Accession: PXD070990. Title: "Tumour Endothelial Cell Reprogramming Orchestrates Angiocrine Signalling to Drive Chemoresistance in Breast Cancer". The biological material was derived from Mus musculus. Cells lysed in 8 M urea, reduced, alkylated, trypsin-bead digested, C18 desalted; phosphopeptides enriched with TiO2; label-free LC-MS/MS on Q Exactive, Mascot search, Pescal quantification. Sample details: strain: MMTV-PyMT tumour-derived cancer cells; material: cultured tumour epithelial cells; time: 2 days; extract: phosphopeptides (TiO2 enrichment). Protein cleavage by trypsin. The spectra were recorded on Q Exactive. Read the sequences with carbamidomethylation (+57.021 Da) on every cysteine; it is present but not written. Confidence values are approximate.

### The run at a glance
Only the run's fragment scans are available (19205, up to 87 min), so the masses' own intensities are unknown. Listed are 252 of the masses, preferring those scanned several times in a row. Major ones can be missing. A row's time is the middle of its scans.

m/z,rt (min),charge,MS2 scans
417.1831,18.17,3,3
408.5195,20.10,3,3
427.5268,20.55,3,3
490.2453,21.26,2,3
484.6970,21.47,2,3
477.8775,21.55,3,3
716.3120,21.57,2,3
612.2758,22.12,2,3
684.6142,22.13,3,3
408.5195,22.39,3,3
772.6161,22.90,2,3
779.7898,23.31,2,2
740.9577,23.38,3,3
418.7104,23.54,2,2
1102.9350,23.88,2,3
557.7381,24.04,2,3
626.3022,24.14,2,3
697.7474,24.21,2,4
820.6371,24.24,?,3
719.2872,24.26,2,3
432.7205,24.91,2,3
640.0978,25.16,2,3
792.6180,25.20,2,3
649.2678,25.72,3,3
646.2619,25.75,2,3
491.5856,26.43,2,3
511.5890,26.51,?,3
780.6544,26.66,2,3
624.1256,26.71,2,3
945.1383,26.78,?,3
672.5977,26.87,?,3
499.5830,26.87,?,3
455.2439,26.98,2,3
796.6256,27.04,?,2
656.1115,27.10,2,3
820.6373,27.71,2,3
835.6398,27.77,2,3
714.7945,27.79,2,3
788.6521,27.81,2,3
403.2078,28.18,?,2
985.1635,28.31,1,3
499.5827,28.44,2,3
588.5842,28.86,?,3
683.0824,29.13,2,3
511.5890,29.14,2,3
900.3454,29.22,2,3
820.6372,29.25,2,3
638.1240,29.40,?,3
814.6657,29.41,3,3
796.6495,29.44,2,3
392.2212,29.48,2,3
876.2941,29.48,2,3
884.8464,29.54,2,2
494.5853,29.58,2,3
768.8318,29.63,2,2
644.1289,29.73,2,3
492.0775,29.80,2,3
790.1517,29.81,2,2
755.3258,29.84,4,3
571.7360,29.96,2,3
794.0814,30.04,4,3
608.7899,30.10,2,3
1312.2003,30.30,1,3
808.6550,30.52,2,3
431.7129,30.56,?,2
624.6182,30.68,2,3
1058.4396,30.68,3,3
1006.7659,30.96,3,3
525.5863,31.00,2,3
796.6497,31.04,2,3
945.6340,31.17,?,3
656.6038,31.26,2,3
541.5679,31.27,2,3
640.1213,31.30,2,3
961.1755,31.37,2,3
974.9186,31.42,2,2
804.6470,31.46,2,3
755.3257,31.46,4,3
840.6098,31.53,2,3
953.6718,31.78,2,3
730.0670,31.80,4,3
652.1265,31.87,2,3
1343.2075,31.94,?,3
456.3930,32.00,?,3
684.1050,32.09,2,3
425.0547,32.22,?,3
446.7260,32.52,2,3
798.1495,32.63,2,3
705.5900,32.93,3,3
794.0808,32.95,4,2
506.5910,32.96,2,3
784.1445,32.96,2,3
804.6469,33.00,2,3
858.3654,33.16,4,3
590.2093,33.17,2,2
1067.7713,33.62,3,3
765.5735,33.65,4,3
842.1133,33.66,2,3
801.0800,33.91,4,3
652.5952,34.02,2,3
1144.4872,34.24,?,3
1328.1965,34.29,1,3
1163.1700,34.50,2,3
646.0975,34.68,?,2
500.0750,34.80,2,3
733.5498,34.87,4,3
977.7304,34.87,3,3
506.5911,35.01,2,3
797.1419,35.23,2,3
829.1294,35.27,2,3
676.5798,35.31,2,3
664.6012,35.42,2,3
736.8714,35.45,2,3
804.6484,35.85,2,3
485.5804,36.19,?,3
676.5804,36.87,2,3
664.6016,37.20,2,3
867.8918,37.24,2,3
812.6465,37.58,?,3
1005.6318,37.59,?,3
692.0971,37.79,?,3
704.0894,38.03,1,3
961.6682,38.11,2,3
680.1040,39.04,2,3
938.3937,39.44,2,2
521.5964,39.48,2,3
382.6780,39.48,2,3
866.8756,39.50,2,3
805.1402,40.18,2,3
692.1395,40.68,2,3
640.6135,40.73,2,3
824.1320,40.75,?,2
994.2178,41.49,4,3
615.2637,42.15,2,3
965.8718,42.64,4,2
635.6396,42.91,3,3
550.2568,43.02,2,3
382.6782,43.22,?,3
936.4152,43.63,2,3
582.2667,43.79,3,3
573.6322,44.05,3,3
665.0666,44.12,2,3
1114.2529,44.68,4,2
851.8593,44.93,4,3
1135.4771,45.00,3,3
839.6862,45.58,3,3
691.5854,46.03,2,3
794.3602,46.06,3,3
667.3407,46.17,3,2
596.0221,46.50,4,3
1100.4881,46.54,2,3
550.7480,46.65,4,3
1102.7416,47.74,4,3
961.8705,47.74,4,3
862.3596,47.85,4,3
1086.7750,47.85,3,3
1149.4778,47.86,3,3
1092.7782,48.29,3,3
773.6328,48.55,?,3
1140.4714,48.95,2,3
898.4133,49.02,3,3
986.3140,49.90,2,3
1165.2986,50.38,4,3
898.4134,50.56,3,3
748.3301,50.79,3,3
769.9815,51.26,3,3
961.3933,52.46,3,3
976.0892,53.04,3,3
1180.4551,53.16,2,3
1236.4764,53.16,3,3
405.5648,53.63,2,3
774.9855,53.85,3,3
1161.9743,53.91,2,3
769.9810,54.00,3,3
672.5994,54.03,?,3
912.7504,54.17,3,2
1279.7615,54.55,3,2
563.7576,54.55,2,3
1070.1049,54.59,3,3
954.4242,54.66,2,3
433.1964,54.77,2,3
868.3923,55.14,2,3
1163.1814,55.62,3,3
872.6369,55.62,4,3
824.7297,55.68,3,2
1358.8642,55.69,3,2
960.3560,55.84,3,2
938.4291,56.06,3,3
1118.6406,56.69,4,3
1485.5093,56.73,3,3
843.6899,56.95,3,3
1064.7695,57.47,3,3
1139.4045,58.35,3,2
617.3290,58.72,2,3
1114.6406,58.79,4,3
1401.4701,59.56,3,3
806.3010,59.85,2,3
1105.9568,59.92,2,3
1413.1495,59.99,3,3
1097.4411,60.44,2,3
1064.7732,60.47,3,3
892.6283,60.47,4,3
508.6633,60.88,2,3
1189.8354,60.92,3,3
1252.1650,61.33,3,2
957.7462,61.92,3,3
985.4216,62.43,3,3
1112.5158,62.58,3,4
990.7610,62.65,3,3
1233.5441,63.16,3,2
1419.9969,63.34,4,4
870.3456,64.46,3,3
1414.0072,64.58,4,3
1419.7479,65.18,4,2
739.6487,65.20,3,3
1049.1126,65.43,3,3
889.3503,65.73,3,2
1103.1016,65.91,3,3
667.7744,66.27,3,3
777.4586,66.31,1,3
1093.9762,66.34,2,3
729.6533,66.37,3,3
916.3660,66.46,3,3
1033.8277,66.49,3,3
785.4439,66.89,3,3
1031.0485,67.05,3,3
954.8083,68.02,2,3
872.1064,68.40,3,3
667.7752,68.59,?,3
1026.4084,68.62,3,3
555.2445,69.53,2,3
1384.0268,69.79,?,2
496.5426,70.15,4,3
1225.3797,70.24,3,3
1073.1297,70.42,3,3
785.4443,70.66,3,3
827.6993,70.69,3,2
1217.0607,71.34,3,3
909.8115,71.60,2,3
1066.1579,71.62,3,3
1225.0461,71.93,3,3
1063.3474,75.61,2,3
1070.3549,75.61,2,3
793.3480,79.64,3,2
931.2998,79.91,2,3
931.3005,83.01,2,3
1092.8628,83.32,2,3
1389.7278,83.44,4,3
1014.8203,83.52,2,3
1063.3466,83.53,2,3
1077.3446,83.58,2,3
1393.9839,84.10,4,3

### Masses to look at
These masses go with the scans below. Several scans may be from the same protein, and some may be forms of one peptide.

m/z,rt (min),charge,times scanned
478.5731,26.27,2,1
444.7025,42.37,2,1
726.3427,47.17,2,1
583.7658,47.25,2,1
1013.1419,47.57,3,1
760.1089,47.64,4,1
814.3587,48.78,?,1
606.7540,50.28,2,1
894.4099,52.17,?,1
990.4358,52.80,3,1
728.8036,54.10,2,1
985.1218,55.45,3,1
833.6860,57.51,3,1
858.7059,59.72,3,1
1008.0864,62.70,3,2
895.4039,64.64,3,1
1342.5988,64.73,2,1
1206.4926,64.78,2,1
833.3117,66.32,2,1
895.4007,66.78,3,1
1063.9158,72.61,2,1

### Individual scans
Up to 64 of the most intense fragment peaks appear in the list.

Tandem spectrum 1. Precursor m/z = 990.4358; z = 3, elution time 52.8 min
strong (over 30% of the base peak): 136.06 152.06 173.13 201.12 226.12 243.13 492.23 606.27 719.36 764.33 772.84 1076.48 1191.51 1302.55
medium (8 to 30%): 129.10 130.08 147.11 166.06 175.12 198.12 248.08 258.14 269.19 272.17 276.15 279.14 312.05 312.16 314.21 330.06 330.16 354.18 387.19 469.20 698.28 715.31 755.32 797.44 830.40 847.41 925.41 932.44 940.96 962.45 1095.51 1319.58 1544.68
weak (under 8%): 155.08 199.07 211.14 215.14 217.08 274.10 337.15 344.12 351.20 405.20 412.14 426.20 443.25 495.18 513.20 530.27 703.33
Interpreted peaks: 147.11 y1; 276.15 y2; 405.20 y3; 492.23 y4; 606.27 y5; 719.36 y6; 847.41 y7; 962.45 y8; 1076.48 y9; 1191.51 y10; 1319.58 y11; 1544.68 y13; 772.84 y13^2; 201.12 b2; 314.21 b3; 443.25 b4; 797.44 b8; 129.10 y1-H2O; 130.08 y1-NH3; 258.14 y2-H2O; 387.19 y3-H2O; 1302.55 y11-NH3; 715.31 y12-H2O^2; 764.33 y13-NH3^2; 173.13 a2; 155.08 internal PG; 198.12 internal PQ-CO; 199.07 internal ES-H2O; 215.14 internal LT; 217.08 internal ES; 226.12 internal PQ; 243.13 internal LE; 312.16 internal LES-H2O; 330.16 internal LES; 354.18 internal PQQ; 469.20 internal PQQD
Top candidate: SLLESPGLTS[+79.9663]GSDTPQQDNDQLNSEEK
Chance of being right: 0.30
Competing matches: SLLESPGLTSGS[+79.9663]DTPQQDNDQLNSEEK 0.25; SLLESPGLTSGSDT[+79.9663]PQQDNDQLNSEEK 0.20; SLLESPGLT[+79.9663]SGSDTPQQDNDQLNSEEK 0.15
Positional isomers that this scan does not fully resolve.

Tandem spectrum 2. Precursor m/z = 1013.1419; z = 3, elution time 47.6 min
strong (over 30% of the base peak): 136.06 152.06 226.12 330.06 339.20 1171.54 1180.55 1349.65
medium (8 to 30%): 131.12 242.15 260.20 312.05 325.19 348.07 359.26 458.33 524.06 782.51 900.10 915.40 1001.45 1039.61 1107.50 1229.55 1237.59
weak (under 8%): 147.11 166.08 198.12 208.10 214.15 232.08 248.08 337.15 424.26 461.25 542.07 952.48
Interpreted peaks: 147.11 y1; 260.20 y2; 359.26 y3; 458.33 y4; 782.51 y7; 1039.61 y9; 1001.45 y17^2; 1229.55 y21^2; 242.15 b2; 339.20 b3; 952.48 y17-H3PO4^2; 1180.55 y21-H3PO4^2; 1349.65 y24-H3PO4^2; 214.15 a2; 325.19 internal PQV; 424.26 internal PQVV
Top candidate: IQPQLPDEDGNHS[+79.9663]DKEDEQPQVVVLK
Chance of being right: 0.90

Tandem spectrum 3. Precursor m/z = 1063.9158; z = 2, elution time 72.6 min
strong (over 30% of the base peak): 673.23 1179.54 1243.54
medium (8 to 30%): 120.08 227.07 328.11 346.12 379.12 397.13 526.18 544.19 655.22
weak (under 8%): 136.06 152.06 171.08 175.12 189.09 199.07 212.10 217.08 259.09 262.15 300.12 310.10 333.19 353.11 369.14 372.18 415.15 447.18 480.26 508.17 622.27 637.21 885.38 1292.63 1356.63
Interpreted peaks: 175.12 y1; 262.15 y2; 333.19 y3; 480.26 y4; 885.38 y7; 1243.54 y10; 622.27 y10^2; 1356.63 y11; 346.12 b3; 1179.54 y10-CH4SO; 1292.63 y11-CH4SO; 227.07 b2-H2O; 328.11 b3-H2O; 415.15 b4-H3PO4; 544.19 b5-H3PO4; 673.23 b6-H3PO4; 217.08 a2; 212.10 internal PN; 259.09 internal EE; 372.18 internal EEI; 120.08 imm(F)
Top candidate: [+42.0106]-SDTS[+79.9663]EEIPNFEEM[+15.9949]FASR
Chance of being right: 0.75
Competing matches: [+42.0106]-S[+79.9663]DTSEEIPNFEEM[+15.9949]FASR 0.20
Positional isomers that this scan does not fully resolve.

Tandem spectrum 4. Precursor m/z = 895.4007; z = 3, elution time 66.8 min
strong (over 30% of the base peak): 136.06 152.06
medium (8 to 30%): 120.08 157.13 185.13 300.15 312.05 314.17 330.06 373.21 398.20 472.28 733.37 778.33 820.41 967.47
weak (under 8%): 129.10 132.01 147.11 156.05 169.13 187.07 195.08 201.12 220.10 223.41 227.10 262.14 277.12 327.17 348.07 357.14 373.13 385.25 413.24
Interpreted peaks: 147.11 y1; 262.14 y2; 472.28 y4; 733.37 y7; 820.41 y8; 967.47 y9; 187.07 b2; 413.24 b4; 129.10 y1-H2O; 778.33 y15-H2O^2; 373.13 internal DQE; 120.08 imm(F)
Top candidate: EGLLPASDQEAGGPS[+79.9663]DIFSSSSPLDK
Chance of being right: 0.50
Competing matches: EGLLPAS[+79.9663]DQEAGGPSDIFSSSSPLDK 0.40
Positional isomers that this scan does not fully resolve.

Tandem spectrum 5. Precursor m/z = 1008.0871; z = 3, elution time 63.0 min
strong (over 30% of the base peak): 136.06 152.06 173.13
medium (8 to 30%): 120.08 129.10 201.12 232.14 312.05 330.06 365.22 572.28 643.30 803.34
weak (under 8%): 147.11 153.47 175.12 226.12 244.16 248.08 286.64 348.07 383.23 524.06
Interpreted peaks: 175.12 y1; 232.14 y2; 572.28 y5; 286.64 y5^2; 803.34 y7; 201.12 b2; 383.23 b4-H2O; 173.13 a2; 120.08 imm(F)
Top candidate: TVLSLFDEDEDKVEDES[+79.9663]STCAPQDGR
Chance of being right: 0.25
Competing matches: TVLSLFDEDEDKVEDESS[+79.9663]TCAPQDGR 0.15; TVLS[+79.9663]LFDEDEDKVEDESSTCAPQDGR 0.10; TVLSLFDEDEDKVEDESST[+79.9663]CAPQDGR 0.05
Positional isomers that this scan does not fully resolve.

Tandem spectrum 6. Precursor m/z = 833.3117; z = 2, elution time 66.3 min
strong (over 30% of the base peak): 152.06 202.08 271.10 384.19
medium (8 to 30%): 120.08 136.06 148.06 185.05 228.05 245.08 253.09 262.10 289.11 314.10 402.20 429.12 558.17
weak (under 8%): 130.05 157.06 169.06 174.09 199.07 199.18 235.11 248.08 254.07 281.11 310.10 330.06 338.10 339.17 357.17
Interpreted peaks: 148.06 y1; 262.10 y2; 202.08 b2; 289.11 b3; 402.20 b4; 130.05 y1-H2O; 245.08 y2-NH3; 185.05 b2-NH3; 271.10 b3-H2O; 384.19 b4-H2O; 174.09 a2; 235.11 internal SF; 120.08 imm(F)
Top candidate: NSSLLSFDS[+79.9663]EDENE
Chance of being right: 0.55
Competing matches: NSSLLS[+79.9663]FDSEDENE 0.35
Positional isomers that this scan does not fully resolve.

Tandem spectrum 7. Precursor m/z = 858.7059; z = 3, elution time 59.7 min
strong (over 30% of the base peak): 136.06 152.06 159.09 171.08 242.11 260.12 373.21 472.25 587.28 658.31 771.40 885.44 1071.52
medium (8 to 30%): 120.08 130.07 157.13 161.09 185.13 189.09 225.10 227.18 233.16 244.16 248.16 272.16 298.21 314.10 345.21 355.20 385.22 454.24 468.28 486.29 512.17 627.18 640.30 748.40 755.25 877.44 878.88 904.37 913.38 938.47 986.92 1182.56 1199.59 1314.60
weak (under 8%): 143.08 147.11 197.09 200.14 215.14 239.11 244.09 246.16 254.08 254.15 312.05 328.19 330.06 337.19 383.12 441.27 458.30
Interpreted peaks: 147.11 y1; 248.16 y2; 385.22 y3; 472.25 y4; 587.28 y5; 658.31 y6; 771.40 y7; 885.44 y8; 1071.52 y9; 1199.59 y10; 1314.60 y11; 189.09 b2; 260.12 b3; 373.21 b4; 486.29 b5; 454.24 y4-H2O; 640.30 y6-H2O; 1182.56 y10-NH3; 878.88 y15-H3PO4^2; 171.08 b2-H2O; 242.11 b3-H2O; 355.20 b4-H2O; 468.28 b5-H2O; 161.09 a2; 345.21 a4; 458.30 a5; 157.13 internal AL-CO; 185.13 internal AL; 225.10 internal SH; 227.18 internal LL; 239.11 internal HT; 244.09 internal DQ; 254.15 internal SAL-H2O; 272.16 internal SAL; 298.21 internal ALL; 120.08 imm(F); 159.09 imm(W)
Top candidate: TSALLFSS[+79.9663]DEEDQWNIADSHTK
Chance of being right: 0.85
Competing matches: TSALLFS[+79.9663]SDEEDQWNIADSHTK 0.10
Positional isomers that this scan does not fully resolve.

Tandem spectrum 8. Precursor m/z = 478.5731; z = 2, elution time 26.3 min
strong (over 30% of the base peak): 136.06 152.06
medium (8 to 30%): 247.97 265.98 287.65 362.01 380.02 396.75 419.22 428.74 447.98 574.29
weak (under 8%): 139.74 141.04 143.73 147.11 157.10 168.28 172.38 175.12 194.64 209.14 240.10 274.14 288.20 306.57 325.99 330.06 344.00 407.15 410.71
Interpreted peaks: no ion series assigned
Top candidate: unknown

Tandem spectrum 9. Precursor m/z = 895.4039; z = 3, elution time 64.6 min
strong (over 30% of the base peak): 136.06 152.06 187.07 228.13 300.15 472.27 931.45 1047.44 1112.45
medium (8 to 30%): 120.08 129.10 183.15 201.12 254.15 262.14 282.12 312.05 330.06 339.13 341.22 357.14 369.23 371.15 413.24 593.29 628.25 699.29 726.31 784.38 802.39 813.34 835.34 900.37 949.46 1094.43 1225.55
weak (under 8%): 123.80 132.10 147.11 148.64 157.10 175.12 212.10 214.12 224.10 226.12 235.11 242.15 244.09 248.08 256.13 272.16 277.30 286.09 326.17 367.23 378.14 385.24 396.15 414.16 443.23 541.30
Interpreted peaks: 147.11 y1; 262.14 y2; 472.27 y4; 726.31 y6; 813.34 y7; 900.37 y8; 1047.44 y9; 187.07 b2; 300.15 b3; 413.24 b4; 1225.55 b13; 129.10 y1-H2O; 541.30 y5-H3PO4; 802.39 y8-H3PO4; 949.46 y9-H3PO4; 272.16 a3; 385.24 a4; 212.10 internal GGP; 256.13 internal PAS; 326.17 internal PLD; 357.14 internal GPSD; 371.15 internal PASD; 378.14 internal S[+79.9663]PL; 628.25 internal PASDQE; 120.08 imm(F)
Top candidate: EGLLPASDQEAGGPSDIFSSSS[+79.9663]PLDK
Chance of being right: 0.85

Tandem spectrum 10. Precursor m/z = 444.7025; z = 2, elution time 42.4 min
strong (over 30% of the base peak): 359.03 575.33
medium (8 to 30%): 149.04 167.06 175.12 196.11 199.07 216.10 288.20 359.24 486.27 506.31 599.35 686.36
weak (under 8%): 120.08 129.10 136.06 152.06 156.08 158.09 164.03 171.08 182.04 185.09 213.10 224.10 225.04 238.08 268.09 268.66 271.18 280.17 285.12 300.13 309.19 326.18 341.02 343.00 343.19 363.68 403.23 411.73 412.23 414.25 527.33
Interpreted peaks: 175.12 y1; 288.20 y2; 359.24 y3; 506.31 y4; 216.10 b2; 158.09 y1-NH3; 271.18 y2-NH3; 575.33 y5-H3PO4; 199.07 b2-NH3; 285.12 b3-H3PO4; 120.08 imm(F)
Top candidate: SQS[+79.9663]FALR
Chance of being right: 0.99

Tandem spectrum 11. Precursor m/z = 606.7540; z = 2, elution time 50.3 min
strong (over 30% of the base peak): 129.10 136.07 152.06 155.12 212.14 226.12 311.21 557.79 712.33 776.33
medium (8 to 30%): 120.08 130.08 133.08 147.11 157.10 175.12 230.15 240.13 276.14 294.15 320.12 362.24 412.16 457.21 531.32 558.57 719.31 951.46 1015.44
Interpreted peaks: 147.11 y1; 294.15 y2; 457.21 y3; 719.31 y5; 776.33 y6; 157.10 b2; 230.15 y2-CH4SO; 276.14 y2-H2O; 712.33 y6-CH4SO; 226.12 b3-H3PO4; 129.10 a2; 120.08 imm(F)
Top candidate: VGS[+79.9663]IGFDYM[+15.9949]K
Chance of being right: 0.99

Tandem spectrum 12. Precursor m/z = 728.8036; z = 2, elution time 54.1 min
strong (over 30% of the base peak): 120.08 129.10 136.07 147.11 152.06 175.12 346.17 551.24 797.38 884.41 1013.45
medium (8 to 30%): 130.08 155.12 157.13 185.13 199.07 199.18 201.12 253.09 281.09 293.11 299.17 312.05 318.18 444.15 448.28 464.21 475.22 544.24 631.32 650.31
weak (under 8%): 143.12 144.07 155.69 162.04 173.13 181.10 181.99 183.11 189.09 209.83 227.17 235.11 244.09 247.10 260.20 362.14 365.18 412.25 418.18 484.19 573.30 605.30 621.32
Interpreted peaks: 175.12 y1; 464.21 y4; 551.24 y5; 650.31 y6; 797.38 y7; 884.41 y8; 1013.45 y9; 281.09 b2; 444.15 b3; 183.11 b2-H3PO4; 346.17 b3-H3PO4; 475.22 b4-H3PO4; 253.09 a2; 235.11 internal SF; 293.11 internal YE; 120.08 imm(F)
Top candidate: S[+79.9663]LYESFVSSSDR
Chance of being right: 0.99

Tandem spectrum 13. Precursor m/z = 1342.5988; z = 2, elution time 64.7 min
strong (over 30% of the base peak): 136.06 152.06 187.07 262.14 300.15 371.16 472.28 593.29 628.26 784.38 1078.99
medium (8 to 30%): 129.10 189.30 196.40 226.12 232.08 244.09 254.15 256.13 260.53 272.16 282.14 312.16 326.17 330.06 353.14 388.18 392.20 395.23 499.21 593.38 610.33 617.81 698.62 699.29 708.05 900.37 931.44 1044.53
Interpreted peaks: 262.14 y2; 472.28 y4; 900.37 y8; 187.07 b2; 300.15 b3; 129.10 y1-H2O; 282.14 b3-H2O; 395.23 b4-H2O; 272.16 a3; 256.13 internal PAS; 326.17 internal PLD; 371.16 internal PASD; 499.21 internal PASDQ; 628.26 internal PASDQE
Top candidate: EGLLPASDQEAGGPSDIFSSSS[+79.9663]PLDK
Chance of being right: 0.45
Competing matches: EGLLPASDQEAGGPSDIFSSS[+79.9663]SPLDK 0.05; EGLLPASDQEAGGPSDIFSS[+79.9663]SSPLDK 0.05
Positional isomers that this scan does not fully resolve.

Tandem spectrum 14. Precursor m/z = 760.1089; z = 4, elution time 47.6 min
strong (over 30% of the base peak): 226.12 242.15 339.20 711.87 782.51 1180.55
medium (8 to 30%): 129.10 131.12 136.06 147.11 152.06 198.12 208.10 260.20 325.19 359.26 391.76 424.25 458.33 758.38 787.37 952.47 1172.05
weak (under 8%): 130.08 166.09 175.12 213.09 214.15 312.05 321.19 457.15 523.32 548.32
The same neutral mass as scan 2, at another charge and at about the same time. Shared peaks include that scan's b2, b3, y1, y2, y3, y4 and y7.
Interpreted peaks: 147.11 y1; 260.20 y2; 359.26 y3; 458.33 y4; 782.51 y7; 391.76 y7^2; 242.15 b2; 339.20 b3; 129.10 y1-H2O; 130.08 y1-NH3; 952.47 y17-H3PO4^2; 1180.55 y21-H3PO4^2; 321.19 b3-H2O; 214.15 a2; 198.12 internal QP-CO; 213.09 internal PD; 226.12 internal QP; 325.19 internal PQV; 424.25 internal PQVV; 457.15 internal PDED; 523.32 internal PQVVV
Top candidate: IQPQLPDEDGNHS[+79.9663]DKEDEQPQVVVLK
Chance of being right: 0.90

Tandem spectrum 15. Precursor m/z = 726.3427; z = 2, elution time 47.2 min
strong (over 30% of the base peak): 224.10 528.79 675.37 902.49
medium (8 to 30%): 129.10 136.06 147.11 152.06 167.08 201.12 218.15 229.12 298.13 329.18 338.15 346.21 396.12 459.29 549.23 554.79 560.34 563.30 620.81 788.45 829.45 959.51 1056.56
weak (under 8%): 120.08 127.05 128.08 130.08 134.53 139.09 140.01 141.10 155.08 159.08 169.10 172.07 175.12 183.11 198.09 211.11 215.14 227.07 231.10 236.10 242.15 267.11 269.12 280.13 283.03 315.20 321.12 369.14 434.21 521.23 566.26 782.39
Interpreted peaks: 147.11 y1; 218.15 y2; 346.21 y3; 459.29 y4; 560.34 y5; 675.37 y6; 788.45 y7; 902.49 y8; 959.51 y9; 1056.56 y10; 528.79 y10^2; 229.12 b2; 396.12 b3; 129.10 y1-H2O; 130.08 y1-NH3; 329.18 y3-NH3; 563.30 y11-H3PO4^2; 620.81 y12-H3PO4^2; 211.11 b2-H2O; 566.26 b6-H3PO4; 201.12 a2; 155.08 internal PG; 172.07 internal GN; 215.14 internal TL; 242.15 internal LQ; 269.12 internal PGN; 283.03 internal DS[+79.9663]
Top candidate: LDS[+79.9663]PGNLDTLQAK
Chance of being right: 0.99

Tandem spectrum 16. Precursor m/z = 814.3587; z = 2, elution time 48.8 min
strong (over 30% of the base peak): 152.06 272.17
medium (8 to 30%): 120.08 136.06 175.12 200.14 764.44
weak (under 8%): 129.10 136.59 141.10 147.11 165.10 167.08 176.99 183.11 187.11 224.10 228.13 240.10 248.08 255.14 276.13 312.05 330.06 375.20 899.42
Interpreted peaks: 175.12 y1; 272.17 y2; 228.13 b2; 375.20 b3; 255.14 y2-NH3; 899.42 y8-H3PO4; 200.14 a2; 276.13 internal FQ; 120.08 imm(F)
Top candidate: NLFQQQSS[+79.9663]EVDPR
Chance of being right: 0.45
Competing matches: NLFQQQS[+79.9663]SEVDPR 0.45
Positional isomers that this scan does not fully resolve.

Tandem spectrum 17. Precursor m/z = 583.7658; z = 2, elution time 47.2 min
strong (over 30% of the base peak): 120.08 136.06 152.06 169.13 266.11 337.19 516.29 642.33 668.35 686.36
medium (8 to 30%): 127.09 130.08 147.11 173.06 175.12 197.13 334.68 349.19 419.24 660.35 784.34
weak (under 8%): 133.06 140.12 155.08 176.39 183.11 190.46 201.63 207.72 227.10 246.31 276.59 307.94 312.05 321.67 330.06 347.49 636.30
Interpreted peaks: 175.12 y1; 419.24 y3; 516.29 y4; 784.34 y6; 686.36 y6-H3PO4; 266.11 b3-H2O; 120.08 imm(F)
Top candidate: EGPVTS[+79.9663]PPFR
Chance of being right: 0.70
Competing matches: EGPVT[+79.9663]SPPFR 0.20
Positional isomers that this scan does not fully resolve.

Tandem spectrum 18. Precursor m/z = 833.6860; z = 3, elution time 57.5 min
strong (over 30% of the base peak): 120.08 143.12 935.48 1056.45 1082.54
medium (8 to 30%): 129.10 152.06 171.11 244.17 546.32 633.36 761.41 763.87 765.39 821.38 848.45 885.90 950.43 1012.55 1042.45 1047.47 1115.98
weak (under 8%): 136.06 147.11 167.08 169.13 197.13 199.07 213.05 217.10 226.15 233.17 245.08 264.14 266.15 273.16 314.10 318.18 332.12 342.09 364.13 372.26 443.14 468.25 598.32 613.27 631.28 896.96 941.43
Interpreted peaks: 147.11 y1; 244.17 y2; 372.26 y3; 546.32 y5; 633.36 y6; 761.41 y7; 848.45 y8; 935.48 y9; 468.25 y9^2; 1082.54 y10; 598.32 y11^2; 763.87 y14^2; 821.38 y15^2; 885.90 y16^2; 950.43 y17^2; 171.11 b2; 318.18 b3; 129.10 y1-H2O; 226.15 y2-H2O; 1042.45 y19-H3PO4^2; 1115.98 y20-H3PO4^2; 631.28 b6-H3PO4; 143.12 a2; 245.08 internal DE; 120.08 imm(F)
Top candidate: GLFS[+79.9663]DEEDSEDLFSSQSSSKPK
Chance of being right: 0.99

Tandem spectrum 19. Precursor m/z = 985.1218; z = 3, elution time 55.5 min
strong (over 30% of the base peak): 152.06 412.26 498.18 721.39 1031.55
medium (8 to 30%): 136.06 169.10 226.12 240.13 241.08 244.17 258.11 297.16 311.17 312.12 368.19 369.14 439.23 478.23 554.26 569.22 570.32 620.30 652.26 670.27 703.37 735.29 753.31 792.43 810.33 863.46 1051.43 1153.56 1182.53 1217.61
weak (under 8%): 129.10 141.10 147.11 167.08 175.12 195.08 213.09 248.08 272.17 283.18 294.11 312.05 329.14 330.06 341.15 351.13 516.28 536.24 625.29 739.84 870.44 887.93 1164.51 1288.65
Interpreted peaks: 147.11 y1; 244.17 y2; 412.26 y4; 721.39 y7; 792.43 y8; 863.46 y9; 1031.55 y11; 516.28 y11^2; 1217.61 y13; 1288.65 y14; 129.10 y1-H2O; 703.37 y7-H2O; 241.08 b2-H3PO4; 312.12 b3-H3PO4; 369.14 b4-H3PO4; 498.18 b5-H3PO4; 569.22 b6-H3PO4; 670.27 b7-H3PO4; 141.10 internal AP-CO; 169.10 internal AP; 213.09 internal PD; 226.12 internal PQ; 240.13 internal APA; 258.11 internal EAG; 297.16 internal PQA; 311.17 internal APAA; 329.14 internal AGEA; 368.19 internal PQAA; 439.23 internal PQAAA; 478.23 internal PPDPA; 554.26 internal PQAAAD
Top candidate: [+42.0106]-S[+79.9663]EAGEATTGGTTLPQAAADAPAAAPPDPAPK
Chance of being right: 0.99

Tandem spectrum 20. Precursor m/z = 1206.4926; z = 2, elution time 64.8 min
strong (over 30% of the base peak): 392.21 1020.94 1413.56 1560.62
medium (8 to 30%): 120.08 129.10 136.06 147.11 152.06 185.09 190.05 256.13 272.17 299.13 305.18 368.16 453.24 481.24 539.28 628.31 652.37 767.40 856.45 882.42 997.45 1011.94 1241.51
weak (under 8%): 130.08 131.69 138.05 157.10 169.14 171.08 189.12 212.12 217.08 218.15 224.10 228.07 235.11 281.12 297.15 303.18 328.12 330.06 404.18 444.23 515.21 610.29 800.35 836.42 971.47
Interpreted peaks: 147.11 y1; 218.15 y2; 305.18 y3; 392.21 y4; 539.28 y5; 652.37 y6; 767.40 y7; 882.42 y8; 997.45 y9; 1241.51 y11; 1413.56 y13; 1560.62 y14; 129.10 y1-H2O; 130.08 y1-NH3; 1020.94 y20-H3PO4^2; 256.13 b3-H2O; 235.11 internal FS; 120.08 imm(F)
Top candidate: SSVPS[+79.9663]GGSLFGDDEDDDLFSSAK
Chance of being right: 0.55
Competing matches: SSVPSGGS[+79.9663]LFGDDEDDDLFSSAK 0.40
Positional isomers that this scan does not fully resolve.

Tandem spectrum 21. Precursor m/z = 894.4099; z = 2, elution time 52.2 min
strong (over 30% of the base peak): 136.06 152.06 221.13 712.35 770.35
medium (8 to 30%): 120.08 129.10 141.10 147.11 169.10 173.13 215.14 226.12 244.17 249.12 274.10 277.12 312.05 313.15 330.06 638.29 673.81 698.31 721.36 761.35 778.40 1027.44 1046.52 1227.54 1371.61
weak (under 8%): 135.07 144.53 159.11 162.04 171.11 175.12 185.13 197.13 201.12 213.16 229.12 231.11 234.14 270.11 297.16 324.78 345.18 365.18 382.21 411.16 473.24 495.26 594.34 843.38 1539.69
Interpreted peaks: 147.11 y1; 244.17 y2; 698.31 y6; 1027.44 y9; 1227.54 y11; 1371.61 y13; 1539.69 y15; 770.35 y15^2; 249.12 b2; 129.10 y1-H2O; 721.36 y15-H3PO4^2; 231.11 b2-H2O; 221.13 a2; 226.12 internal PAG; 313.15 internal PAGS; 345.18 internal GSSL; 120.08 imm(F)
Top candidate: TFPAGSSLEEASLSS[+79.9663]PK
Chance of being right: 0.90
Competing matches: TFPAGSSLEEASLS[+79.9663]SPK 0.05
Positional isomers that this scan does not fully resolve.

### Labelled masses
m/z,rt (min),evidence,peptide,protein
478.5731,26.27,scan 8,unassigned,-
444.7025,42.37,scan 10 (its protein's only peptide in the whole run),SQS[+79.9663]FALR,Caskin2 (rests on one peptide)
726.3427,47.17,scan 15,LDS[+79.9663]PGNLDTLQAK,Prrx1
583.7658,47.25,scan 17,EGPVTS[+79.9663]PPFR (site uncertain),Wnk1
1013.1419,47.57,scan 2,IQPQLPDEDGNHS[+79.9663]DKEDEQPQVVVLK,Uncharacterized protein KIAA1143 homolog (Q8K039)
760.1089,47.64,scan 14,IQPQLPDEDGNHS[+79.9663]DKEDEQPQVVVLK,Uncharacterized protein KIAA1143 homolog (Q8K039)
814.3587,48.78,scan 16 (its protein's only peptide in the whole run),NLFQQQSS[+79.9663]EVDPR (site uncertain),Prickle1 (rests on one peptide)
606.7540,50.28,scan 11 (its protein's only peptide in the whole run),VGS[+79.9663]IGFDYM[+15.9949]K,Irgm2 (rests on one peptide)
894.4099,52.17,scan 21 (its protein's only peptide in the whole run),TFPAGSSLEEASLSS[+79.9663]PK (site uncertain),Heatr6 (rests on one peptide)
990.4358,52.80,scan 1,SLLESPGLTS[+79.9663]GSDTPQQDNDQLNSEEK (site uncertain),Prrx1
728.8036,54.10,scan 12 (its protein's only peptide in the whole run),S[+79.9663]LYESFVSSSDR,Nelfe (rests on one peptide)
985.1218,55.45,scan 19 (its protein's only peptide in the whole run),[+42.0106]-S[+79.9663]EAGEATTGGTTLPQAAADAPAAAPPDPAPK,Ybx3 (rests on one peptide)
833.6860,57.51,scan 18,GLFS[+79.9663]DEEDSEDLFSSQSSSKPK,Washc2
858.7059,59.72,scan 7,TSALLFSS[+79.9663]DEEDQWNIADSHTK (site uncertain),Washc2
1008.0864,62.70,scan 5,TVLSLFDEDEDKVEDES[+79.9663]STCAPQDGR (only a guess),"Washc2, if the peptide is right"
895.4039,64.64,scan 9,EGLLPASDQEAGGPSDIFSSSS[+79.9663]PLDK,Washc2
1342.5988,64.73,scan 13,EGLLPASDQEAGGPSDIFSSSS[+79.9663]PLDK (only a guess),"Washc2, if the peptide is right"
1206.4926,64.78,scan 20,SSVPS[+79.9663]GGSLFGDDEDDDLFSSAK (site uncertain),Washc2
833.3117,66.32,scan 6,NSSLLSFDS[+79.9663]EDENE (site uncertain),Uncharacterized protein KIAA1143 homolog (Q8K039)
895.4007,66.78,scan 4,EGLLPASDQEAGGPS[+79.9663]DIFSSSSPLDK (site uncertain),Washc2
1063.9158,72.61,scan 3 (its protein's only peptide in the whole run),[+42.0106]-SDTS[+79.9663]EEIPNFEEM[+15.9949]FASR (site uncertain),Ramac (rests on one peptide)

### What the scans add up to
- Scans 1 and 15: 2 peptides of Paired mesoderm homeobox protein 1 (Prrx1, P63013). These scans cover residues 19-31 and 63-89 of its 245 residues.
- Scans 2, 6 and 14: 2 peptides of Uncharacterized protein KIAA1143 homolog (Q8K039). These scans cover residues 38-63 and 142-155 of its 155 residues.
- Scans 4, 7, 9, 18 and 20: 4 peptides of WASH complex subunit 2 (Washc2, Q6PGL7). These scans cover residues 530-551, 607-628, 762-787 and 866-888 of its 1334 residues. Scans 5 and 13 may belong here too.